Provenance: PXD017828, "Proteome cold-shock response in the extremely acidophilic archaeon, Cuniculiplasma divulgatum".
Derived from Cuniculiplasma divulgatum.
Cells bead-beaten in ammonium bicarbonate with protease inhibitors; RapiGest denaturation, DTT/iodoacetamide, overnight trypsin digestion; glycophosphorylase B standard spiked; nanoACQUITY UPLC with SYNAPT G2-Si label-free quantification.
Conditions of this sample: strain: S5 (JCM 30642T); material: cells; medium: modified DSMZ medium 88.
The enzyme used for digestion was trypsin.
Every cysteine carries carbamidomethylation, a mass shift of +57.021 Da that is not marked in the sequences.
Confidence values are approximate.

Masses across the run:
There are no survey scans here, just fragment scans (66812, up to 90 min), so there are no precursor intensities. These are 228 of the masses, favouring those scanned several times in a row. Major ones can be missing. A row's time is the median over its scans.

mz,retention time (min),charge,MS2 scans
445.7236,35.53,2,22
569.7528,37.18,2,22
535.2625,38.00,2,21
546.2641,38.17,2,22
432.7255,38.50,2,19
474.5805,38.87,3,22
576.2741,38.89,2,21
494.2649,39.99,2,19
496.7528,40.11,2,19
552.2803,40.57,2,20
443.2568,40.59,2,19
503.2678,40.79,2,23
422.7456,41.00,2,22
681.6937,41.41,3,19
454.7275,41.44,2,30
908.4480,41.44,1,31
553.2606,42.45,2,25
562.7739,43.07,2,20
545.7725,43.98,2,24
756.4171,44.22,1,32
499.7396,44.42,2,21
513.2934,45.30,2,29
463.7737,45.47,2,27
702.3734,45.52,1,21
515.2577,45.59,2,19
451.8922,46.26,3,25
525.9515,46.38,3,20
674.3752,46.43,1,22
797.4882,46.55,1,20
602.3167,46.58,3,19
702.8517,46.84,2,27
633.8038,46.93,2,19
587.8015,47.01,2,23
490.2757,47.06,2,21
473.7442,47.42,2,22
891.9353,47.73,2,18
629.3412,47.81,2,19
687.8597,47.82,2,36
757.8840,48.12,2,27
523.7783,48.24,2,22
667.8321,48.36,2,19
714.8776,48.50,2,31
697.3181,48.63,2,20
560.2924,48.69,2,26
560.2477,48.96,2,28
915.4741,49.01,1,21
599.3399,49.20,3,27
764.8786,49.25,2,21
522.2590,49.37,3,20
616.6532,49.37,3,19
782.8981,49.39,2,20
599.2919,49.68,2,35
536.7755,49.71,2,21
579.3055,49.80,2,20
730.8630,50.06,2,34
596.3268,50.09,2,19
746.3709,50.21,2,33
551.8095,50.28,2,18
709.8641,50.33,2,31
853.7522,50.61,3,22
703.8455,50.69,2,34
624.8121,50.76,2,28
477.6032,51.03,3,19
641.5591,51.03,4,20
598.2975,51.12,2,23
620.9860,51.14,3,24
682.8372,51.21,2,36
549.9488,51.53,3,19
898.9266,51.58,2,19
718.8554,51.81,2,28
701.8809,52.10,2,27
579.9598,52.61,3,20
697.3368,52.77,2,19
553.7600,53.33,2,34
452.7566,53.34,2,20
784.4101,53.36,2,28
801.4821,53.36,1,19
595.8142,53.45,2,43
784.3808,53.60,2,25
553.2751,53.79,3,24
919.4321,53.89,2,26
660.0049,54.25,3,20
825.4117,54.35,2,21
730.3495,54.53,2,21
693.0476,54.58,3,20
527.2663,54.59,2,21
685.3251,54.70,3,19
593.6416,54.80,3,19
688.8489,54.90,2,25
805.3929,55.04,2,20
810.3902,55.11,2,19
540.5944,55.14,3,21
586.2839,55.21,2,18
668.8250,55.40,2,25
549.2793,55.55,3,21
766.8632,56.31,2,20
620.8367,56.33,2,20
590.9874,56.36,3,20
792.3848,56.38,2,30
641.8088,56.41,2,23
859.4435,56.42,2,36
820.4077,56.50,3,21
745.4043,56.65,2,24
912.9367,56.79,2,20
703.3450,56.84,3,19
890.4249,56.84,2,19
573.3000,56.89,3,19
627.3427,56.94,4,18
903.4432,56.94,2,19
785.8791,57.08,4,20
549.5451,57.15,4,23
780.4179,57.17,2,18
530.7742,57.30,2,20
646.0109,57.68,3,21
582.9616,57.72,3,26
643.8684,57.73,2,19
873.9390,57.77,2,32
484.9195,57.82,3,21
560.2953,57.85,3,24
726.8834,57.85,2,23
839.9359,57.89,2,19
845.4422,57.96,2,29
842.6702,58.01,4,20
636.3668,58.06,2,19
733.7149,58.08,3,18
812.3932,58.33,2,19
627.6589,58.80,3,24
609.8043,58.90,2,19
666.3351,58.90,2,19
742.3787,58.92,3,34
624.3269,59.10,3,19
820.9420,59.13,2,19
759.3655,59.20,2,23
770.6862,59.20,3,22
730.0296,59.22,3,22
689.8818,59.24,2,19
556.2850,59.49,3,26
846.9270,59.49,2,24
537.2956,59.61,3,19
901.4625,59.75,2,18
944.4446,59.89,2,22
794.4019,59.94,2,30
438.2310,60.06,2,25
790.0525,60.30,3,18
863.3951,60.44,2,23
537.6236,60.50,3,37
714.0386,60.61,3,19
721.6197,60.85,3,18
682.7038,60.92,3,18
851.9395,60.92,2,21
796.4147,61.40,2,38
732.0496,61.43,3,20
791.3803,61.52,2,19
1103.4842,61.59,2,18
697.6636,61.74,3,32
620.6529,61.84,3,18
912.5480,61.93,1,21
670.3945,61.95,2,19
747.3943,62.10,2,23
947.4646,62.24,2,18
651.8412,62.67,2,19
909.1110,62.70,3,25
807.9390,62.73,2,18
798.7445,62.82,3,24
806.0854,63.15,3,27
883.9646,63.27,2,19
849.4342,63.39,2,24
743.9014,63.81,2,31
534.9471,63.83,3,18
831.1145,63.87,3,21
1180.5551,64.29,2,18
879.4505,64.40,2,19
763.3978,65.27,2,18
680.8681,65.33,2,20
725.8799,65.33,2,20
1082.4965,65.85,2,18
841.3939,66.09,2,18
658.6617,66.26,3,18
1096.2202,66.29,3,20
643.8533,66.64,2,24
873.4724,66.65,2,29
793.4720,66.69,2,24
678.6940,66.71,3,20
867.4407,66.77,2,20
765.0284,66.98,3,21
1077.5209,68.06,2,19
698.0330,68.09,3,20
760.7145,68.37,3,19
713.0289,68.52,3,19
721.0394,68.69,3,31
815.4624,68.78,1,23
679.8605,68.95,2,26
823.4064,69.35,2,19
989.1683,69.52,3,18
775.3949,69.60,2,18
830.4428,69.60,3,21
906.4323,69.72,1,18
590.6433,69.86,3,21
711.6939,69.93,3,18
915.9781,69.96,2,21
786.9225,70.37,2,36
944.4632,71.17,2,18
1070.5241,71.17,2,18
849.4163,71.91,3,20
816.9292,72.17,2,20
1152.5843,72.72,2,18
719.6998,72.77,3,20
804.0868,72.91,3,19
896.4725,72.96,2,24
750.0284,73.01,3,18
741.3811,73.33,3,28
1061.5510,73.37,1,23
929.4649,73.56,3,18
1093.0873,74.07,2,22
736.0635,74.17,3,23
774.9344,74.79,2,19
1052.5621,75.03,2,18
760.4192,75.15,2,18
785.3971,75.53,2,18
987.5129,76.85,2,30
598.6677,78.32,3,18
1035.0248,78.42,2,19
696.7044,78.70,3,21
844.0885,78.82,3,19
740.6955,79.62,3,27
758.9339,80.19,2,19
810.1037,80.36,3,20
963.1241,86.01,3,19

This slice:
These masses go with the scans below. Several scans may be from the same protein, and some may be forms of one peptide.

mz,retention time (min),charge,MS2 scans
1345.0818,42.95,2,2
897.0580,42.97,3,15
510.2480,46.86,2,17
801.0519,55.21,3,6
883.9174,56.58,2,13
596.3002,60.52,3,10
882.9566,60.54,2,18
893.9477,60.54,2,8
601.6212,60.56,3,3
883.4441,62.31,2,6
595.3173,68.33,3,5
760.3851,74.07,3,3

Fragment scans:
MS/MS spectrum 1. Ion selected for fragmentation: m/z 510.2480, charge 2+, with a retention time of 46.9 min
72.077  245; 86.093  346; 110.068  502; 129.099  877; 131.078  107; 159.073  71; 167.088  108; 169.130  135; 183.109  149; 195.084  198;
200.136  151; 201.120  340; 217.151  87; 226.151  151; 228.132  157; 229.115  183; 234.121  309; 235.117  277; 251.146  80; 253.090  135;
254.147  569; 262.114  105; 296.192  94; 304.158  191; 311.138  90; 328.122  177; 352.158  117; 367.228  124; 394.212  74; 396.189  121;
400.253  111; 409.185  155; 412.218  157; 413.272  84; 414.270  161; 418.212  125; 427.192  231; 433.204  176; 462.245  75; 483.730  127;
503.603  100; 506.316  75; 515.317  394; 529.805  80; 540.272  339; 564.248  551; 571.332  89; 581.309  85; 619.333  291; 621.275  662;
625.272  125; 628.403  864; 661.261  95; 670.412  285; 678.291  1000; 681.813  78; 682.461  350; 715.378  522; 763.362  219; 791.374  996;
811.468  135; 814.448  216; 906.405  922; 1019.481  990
Assignment: LDLNMEER (99%)
Matched peaks: 201.120 a2; 229.115 b2; 304.158 y2; 396.189 y6++; 433.204 y3; 564.248 y4; 661.261 y5-NH3; 678.291 y5; 791.374 y6; 906.405 y7; 1019.481 precursor

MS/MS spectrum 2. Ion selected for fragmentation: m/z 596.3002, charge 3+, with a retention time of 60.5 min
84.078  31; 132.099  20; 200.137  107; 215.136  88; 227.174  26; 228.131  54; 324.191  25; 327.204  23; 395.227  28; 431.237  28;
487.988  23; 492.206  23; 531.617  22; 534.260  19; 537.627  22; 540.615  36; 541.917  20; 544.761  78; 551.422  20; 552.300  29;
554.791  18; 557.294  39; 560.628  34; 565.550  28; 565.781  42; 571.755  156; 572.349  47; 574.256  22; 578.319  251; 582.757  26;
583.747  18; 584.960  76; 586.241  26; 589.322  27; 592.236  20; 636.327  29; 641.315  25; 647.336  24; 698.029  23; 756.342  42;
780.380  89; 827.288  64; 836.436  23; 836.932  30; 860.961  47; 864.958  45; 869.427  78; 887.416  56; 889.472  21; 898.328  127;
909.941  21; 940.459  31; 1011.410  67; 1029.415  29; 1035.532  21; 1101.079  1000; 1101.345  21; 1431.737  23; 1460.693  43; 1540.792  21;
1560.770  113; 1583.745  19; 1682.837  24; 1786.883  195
Assignment: NIVLNDQVLEEYSTK + a sodium ion in place of a proton (+21.982 Da) (site open) (40%)
Matched peaks: 200.137 a2; 327.204 b3; 756.342 y6; 780.380 y13++; 836.932 y14++; 869.427 y7; 1460.693 y12; 1786.883 precursor

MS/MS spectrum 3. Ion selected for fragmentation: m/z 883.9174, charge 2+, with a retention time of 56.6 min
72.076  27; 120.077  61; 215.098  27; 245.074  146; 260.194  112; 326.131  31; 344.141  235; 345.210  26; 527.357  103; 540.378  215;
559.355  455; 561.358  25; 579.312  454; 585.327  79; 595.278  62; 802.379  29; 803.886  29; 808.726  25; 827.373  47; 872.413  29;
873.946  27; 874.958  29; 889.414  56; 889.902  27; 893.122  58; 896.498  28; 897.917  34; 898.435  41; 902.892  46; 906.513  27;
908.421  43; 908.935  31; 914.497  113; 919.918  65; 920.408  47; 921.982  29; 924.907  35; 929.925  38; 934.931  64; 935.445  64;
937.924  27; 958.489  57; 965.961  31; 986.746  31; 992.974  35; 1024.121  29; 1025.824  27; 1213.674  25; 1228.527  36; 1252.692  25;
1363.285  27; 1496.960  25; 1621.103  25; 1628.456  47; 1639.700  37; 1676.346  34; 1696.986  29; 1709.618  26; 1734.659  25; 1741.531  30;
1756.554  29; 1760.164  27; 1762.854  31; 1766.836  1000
Assignment: GGYSEYVALDSTYVSR (60%)
Matched peaks: 827.373 b8

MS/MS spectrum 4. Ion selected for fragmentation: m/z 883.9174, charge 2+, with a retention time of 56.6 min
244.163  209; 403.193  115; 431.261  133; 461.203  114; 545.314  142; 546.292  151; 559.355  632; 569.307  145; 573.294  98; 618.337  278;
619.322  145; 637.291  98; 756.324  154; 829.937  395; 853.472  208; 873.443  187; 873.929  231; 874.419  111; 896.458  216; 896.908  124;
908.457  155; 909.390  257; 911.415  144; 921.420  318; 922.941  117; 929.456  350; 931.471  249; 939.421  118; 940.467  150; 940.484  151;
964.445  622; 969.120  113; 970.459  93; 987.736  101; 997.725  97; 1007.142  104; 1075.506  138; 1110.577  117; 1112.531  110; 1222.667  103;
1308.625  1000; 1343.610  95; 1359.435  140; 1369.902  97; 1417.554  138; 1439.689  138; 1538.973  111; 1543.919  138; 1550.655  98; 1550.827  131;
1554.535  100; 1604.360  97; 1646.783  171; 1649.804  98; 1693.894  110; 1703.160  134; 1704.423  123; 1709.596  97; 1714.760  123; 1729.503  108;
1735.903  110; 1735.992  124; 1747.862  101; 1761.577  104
Assignment: GGYSEYVALDSTYVSR (60%)
Matched peaks: 756.324 b7; 940.467 y8; 1110.577 y10

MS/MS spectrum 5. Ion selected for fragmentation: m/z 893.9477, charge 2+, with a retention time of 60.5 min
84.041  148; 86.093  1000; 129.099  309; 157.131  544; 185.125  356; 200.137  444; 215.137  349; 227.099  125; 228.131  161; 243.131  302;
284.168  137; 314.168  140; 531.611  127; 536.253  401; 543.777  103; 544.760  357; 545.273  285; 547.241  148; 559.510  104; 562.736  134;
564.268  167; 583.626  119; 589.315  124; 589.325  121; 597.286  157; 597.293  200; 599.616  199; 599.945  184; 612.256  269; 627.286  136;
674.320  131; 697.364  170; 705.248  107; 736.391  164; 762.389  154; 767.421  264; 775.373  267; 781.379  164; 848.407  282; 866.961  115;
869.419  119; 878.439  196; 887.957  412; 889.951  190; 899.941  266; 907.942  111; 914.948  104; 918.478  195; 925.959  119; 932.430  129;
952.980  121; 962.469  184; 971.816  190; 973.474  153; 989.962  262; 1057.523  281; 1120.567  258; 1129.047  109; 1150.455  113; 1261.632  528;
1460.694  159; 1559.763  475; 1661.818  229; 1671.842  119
Assignment: no confident match

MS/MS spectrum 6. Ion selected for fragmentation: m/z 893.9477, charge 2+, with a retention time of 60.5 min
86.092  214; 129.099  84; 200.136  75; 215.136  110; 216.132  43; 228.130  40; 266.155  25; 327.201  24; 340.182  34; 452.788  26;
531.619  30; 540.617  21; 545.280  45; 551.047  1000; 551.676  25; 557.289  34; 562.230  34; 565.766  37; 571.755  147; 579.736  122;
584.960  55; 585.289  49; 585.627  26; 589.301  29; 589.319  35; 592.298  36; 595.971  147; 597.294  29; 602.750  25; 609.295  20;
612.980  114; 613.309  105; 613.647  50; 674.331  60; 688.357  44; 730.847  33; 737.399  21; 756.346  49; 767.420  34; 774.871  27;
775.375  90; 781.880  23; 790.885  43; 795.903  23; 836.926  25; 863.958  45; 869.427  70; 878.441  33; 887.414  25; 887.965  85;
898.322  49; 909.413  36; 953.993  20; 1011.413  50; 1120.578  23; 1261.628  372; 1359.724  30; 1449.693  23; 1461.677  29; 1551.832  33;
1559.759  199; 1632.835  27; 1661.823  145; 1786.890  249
Assignment: NIVLNDQVLEEYSTK + a sodium ion in place of a proton (+21.982 Da) (site open) (30%)
Matched peaks: 200.136 a2; 228.130 b2; 327.201 b3; 609.295 y5-H2O; 730.847 y12++; 756.346 y6; 836.926 y14++; 869.427 y7; 1559.759 y13; 1786.890 precursor

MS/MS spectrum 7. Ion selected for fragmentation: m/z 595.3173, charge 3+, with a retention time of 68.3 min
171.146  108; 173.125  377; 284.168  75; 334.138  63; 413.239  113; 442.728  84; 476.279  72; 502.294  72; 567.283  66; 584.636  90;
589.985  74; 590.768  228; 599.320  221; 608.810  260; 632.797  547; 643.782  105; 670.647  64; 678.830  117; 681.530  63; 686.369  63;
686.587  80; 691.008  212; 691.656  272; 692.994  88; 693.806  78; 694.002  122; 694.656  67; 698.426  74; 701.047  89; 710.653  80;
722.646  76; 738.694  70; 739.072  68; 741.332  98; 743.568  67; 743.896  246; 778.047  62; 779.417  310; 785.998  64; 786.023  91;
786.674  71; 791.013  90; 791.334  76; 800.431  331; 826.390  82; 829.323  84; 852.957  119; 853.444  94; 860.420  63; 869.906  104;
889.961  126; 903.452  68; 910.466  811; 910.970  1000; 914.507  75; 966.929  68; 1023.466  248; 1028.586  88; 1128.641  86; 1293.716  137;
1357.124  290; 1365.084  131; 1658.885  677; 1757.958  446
Assignment: AILDIASSEGLISMVHK (90%)
Matched peaks: 284.168 y2; 413.239 b4; 686.369 y13++; 743.896 y14++; 800.431 y15++

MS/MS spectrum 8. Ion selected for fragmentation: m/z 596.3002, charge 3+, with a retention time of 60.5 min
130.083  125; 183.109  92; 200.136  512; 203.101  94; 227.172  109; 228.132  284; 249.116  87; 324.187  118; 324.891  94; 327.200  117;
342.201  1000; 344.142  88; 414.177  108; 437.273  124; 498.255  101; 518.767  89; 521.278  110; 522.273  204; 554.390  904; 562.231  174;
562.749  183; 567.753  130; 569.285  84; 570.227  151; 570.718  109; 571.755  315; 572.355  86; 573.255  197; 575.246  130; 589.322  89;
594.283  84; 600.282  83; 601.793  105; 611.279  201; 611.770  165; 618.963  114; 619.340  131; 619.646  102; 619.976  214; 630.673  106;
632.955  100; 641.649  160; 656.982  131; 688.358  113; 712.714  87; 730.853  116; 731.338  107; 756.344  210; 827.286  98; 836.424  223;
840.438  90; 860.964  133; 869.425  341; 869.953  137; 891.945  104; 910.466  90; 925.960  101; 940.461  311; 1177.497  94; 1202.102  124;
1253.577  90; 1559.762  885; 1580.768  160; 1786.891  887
Assignment: NIVLNDQVLEEYSTK with a sodium ion in place of a proton (+21.982 Da) (unlocalised) (40%)
Matched peaks: 200.136 a2; 228.132 b2; 327.200 b3; 342.201 int(VLE); 498.255 y4; 730.853 y12++; 756.344 y6; 869.425 y7; 1559.762 y13; 1786.891 precursor

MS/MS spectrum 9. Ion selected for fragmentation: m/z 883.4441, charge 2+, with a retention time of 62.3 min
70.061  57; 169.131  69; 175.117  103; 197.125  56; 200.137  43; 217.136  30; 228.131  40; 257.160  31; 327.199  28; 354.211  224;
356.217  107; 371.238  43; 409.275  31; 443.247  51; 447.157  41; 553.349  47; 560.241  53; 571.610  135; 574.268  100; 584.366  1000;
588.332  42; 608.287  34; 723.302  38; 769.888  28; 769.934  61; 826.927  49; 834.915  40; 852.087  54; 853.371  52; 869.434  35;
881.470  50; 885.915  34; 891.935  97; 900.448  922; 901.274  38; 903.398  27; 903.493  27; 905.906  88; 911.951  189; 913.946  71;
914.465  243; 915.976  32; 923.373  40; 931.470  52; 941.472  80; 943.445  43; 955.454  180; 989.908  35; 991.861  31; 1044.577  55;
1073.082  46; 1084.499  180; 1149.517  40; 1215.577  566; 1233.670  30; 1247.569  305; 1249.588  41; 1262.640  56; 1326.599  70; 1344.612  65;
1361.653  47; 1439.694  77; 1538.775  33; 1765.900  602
Assignment: unidentified

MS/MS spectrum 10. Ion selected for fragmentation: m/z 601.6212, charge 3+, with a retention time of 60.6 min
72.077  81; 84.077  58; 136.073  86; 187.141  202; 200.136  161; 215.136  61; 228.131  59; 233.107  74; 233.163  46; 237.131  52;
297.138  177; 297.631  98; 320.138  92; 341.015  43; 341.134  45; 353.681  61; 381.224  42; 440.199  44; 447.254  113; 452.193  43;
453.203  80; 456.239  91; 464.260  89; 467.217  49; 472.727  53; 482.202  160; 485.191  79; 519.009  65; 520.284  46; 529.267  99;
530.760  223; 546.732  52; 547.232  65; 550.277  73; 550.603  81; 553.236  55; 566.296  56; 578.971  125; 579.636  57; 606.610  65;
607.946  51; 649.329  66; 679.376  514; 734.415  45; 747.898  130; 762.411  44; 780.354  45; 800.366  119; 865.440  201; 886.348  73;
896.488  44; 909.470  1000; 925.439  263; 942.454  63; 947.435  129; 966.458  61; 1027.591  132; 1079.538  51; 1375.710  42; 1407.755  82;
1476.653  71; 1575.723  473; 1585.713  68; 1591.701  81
Assignment: no confident match

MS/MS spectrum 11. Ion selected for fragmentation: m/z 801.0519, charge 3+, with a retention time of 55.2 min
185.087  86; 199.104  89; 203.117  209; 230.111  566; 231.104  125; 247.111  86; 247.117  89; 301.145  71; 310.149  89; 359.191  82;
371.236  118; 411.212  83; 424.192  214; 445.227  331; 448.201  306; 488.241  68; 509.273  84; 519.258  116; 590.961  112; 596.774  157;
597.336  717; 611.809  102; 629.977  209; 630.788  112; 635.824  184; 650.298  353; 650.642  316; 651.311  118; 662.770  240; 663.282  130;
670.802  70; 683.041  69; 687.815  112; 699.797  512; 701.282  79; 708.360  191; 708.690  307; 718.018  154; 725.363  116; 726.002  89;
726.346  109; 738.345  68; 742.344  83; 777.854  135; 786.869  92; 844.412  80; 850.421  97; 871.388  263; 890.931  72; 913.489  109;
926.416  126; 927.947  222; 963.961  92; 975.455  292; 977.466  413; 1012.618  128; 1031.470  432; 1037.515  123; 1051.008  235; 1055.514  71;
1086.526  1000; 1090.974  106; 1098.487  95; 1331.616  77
Assignment: AEAAEITDRPSGHYDGAIVFAPN (55%)
Matched peaks: 230.111 y2; 301.145 y3; 519.258 b10-NH3++; 871.388 b17++; 927.947 b18++; 977.466 b19++; 1051.008 b20++; 1086.526 b21++

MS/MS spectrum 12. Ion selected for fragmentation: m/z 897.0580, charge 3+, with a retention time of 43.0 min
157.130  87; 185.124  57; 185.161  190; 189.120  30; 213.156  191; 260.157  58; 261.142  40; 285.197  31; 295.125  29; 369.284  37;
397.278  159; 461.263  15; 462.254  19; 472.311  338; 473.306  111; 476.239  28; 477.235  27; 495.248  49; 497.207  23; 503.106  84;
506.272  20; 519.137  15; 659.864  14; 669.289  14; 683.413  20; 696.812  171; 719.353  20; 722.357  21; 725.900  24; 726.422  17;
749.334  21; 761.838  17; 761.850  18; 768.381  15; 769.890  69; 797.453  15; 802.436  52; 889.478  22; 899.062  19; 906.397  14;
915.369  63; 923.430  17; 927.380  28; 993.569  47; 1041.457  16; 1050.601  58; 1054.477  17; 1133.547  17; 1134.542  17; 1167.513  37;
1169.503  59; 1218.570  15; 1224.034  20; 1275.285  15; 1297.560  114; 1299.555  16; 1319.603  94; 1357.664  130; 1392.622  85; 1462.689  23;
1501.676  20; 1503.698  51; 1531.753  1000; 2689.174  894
Assignment: NEPEAQEEIEQPQDETTESQTEK (90%)
Matched peaks: 669.289 b6; 696.812 y12++; 906.397 y8-NH3; 923.430 y8; 927.380 b8; 1167.513 y10; 1169.503 b10; 1297.560 b11; 1392.622 y12; 2689.174 precursor

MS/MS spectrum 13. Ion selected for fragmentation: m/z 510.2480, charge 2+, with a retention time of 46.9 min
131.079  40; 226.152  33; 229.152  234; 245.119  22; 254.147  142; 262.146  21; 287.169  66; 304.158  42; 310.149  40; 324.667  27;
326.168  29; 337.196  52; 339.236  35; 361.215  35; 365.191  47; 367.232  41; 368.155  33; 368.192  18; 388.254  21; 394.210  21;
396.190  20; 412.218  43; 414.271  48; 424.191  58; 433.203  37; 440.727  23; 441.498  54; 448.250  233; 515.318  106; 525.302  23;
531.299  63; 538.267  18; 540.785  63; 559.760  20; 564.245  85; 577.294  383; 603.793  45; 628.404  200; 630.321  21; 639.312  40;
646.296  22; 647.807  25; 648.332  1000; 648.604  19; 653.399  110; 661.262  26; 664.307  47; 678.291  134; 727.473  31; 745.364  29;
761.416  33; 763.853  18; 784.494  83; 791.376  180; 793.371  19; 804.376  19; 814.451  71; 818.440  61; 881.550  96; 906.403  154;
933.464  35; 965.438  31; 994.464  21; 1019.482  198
Same precursor as scan 1 and at about the same time. Recurring here: that scan's y2, y3, y4, y5, y6, y6++ and y7.
Assignment: LDLNMEER (90%)
Matched peaks: 304.158 y2; 396.190 y6++; 433.203 y3; 564.245 y4; 661.262 y5-NH3; 678.291 y5; 791.376 y6; 906.403 y7; 1019.482 precursor

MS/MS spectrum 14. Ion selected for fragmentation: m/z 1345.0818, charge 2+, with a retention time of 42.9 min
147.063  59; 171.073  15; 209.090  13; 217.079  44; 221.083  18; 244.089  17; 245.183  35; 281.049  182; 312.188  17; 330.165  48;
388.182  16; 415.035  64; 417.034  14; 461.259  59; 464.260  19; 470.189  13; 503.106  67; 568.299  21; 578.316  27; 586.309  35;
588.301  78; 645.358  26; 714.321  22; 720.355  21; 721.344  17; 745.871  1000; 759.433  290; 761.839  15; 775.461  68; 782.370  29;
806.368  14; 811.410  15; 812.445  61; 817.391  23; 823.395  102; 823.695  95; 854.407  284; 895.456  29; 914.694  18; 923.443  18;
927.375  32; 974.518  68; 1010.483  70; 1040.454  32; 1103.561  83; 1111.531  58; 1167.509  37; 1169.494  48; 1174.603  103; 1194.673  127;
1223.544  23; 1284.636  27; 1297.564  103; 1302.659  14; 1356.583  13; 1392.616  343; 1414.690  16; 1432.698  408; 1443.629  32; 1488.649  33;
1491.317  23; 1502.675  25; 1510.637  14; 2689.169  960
Same neutral mass as scan 12, at another charge and at about the same time. Recurring here: scan 12's b8, b10, b11, y8, y10 and y12.
Assignment: NEPEAQEEIEQPQDETTESQTEK (90%)
Matched peaks: 244.089 b2; 470.189 b4; 721.344 y6; 923.443 y8; 927.375 b8; 1040.454 b9; 1167.509 y10; 1169.494 b10; 1223.544 y21++; 1297.564 b11; 1392.616 y12; 1502.675 y13-H2O; 2689.169 precursor

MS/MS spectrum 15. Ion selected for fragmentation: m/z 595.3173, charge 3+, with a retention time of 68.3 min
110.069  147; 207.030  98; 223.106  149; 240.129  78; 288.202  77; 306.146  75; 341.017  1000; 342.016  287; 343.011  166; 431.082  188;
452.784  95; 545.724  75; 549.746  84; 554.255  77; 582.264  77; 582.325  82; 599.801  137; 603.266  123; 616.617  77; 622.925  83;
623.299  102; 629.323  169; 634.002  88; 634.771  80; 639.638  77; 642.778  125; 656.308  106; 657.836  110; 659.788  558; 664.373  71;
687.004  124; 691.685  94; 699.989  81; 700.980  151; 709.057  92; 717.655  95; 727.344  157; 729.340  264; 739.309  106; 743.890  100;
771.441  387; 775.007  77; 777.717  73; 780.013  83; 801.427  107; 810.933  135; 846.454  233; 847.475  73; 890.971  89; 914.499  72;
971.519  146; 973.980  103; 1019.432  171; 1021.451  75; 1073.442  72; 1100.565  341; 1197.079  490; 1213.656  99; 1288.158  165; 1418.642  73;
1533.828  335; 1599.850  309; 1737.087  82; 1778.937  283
Assignment: AILDIASSEGLISMVHK (60%)
Matched peaks: 110.069 Imm-H; 743.890 y14++; 1100.565 y10; 1599.850 y15

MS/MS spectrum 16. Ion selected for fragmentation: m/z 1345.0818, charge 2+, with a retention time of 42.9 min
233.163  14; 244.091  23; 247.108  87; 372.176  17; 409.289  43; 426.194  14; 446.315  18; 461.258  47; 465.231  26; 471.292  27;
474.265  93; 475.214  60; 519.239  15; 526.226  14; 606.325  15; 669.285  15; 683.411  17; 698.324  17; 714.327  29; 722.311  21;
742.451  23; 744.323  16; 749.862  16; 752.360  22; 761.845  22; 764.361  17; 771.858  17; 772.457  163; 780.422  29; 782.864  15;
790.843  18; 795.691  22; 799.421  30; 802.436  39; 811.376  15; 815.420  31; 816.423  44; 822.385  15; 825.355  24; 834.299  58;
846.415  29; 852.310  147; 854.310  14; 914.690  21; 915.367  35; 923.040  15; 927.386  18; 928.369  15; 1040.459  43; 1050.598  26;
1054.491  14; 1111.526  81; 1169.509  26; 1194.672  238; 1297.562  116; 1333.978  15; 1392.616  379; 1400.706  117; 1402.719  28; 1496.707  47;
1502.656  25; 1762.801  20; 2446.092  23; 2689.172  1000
The same precursor as scan 14 and at about the same time. Shared peaks include that scan's b2, b8, b9, b10, b11 and y12.
Assignment: NEPEAQEEIEQPQDETTESQTEK (90%)
Matched peaks: 244.091 b2; 669.285 b6; 822.385 y7; 825.355 y14++; 927.386 b8; 1040.459 b9; 1169.509 b10; 1297.562 b11; 1392.616 y12; 1502.656 y13-H2O; 1762.801 y15; 2446.092 y21; 2689.172 precursor

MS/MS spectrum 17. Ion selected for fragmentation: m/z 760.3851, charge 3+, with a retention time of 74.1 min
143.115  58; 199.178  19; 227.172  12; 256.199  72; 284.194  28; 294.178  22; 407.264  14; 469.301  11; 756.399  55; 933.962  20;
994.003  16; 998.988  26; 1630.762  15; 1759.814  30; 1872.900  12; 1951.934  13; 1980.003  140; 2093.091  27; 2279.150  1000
Assignment: TQALSYAAELKMEYSEGLFK (60%)
Matched peaks: 294.178 y2; 407.264 y3; 1872.900 b17

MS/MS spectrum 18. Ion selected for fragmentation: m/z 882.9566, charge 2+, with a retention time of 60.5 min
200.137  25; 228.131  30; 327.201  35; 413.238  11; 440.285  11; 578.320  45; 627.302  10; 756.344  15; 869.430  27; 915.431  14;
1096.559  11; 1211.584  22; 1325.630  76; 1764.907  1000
Assignment: NIVLNDQVLEEYSTK (99%)
Matched peaks: 327.201 b3; 440.285 b4; 627.302 y5; 756.344 y6; 869.430 y7; 1096.559 y9; 1211.584 y10; 1325.630 y11; 1764.907 precursor

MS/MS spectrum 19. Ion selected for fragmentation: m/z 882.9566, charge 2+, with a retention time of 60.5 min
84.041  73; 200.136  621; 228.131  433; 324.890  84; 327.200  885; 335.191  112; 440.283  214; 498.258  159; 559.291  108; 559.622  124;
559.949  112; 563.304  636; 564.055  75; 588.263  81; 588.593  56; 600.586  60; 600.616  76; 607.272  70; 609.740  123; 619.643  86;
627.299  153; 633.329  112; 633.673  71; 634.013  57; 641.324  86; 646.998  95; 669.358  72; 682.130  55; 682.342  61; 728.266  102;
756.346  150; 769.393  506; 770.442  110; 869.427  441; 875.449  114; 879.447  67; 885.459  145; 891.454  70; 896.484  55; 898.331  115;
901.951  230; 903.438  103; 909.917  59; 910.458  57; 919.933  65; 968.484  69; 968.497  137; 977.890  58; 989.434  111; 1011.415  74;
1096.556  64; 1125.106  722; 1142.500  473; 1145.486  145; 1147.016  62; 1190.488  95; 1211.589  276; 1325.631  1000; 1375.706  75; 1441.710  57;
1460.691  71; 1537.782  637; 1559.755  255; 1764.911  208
Same precursor as scan 18 and at about the same time. Recurring here: scan 18's b3, b4, y5, y6, y7, y9, y10 and y11.
Assignment: NIVLNDQVLEEYSTK (99%)
Matched peaks: 200.136 a2; 228.131 b2; 327.200 b3; 335.191 y3; 440.283 b4; 498.258 y4; 627.299 y5; 669.358 b6; 756.346 y6; 769.393 y13++; 869.427 y7; 879.447 b8-NH3; 896.484 b8; 968.497 y8; 1096.556 y9; 1211.589 y10; 1325.631 y11; 1537.782 y13; 1764.911 precursor

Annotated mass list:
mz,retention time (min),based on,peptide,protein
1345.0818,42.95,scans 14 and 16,NEPEAQEEIEQPQDETTESQTEK,50S ribosomal protein L24 (A0A1N5VXZ4)
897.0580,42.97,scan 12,NEPEAQEEIEQPQDETTESQTEK,50S ribosomal protein L24 (A0A1N5VXZ4)
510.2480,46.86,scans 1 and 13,LDLNMEER,50S ribosomal protein L24 (A0A1N5VXZ4)
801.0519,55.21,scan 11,AEAAEITDRPSGHYDGAIVFAPN (uncertain),"Propanol-preferring alcohol dehydrogenase (A0A1N5V4N9), if the peptide is right"
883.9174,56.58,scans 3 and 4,GGYSEYVALDSTYVSR (uncertain),"Propanol-preferring alcohol dehydrogenase (A0A1N5V4N9), if the peptide is right"
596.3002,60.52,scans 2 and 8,NIVLNDQVLEEYSTK with a sodium ion in place of a proton (+21.982 Da) (unlocalised) (only a guess),"50S ribosomal protein L24 (A0A1N5VXZ4), if the peptide is right"
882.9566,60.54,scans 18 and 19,NIVLNDQVLEEYSTK,50S ribosomal protein L24 (A0A1N5VXZ4)
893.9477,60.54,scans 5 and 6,"NIVLNDQVLEEYSTK, carrying a sodium ion in place of a proton (+21.982 Da) at an undetermined site (only a guess)","50S ribosomal protein L24 (A0A1N5VXZ4), if the peptide is right"
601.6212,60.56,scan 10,unknown,-
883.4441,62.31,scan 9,unknown,-
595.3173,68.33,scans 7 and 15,AILDIASSEGLISMVHK,Propanol-preferring alcohol dehydrogenase (A0A1N5V4N9)
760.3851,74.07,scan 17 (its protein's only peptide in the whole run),TQALSYAAELKMEYSEGLFK (uncertain),"purF, if the peptide is right (rests on one peptide)"

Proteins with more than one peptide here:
- Scans 1, 12, 13, 14, 16, 18 and 19: 3 peptides of 50S ribosomal protein L24 (CSP5_1568, A0A1N5VXZ4). These scans cover residues 83-90 and 102-139 of its 184 residues. Scans 2, 6 and 8 may belong here too.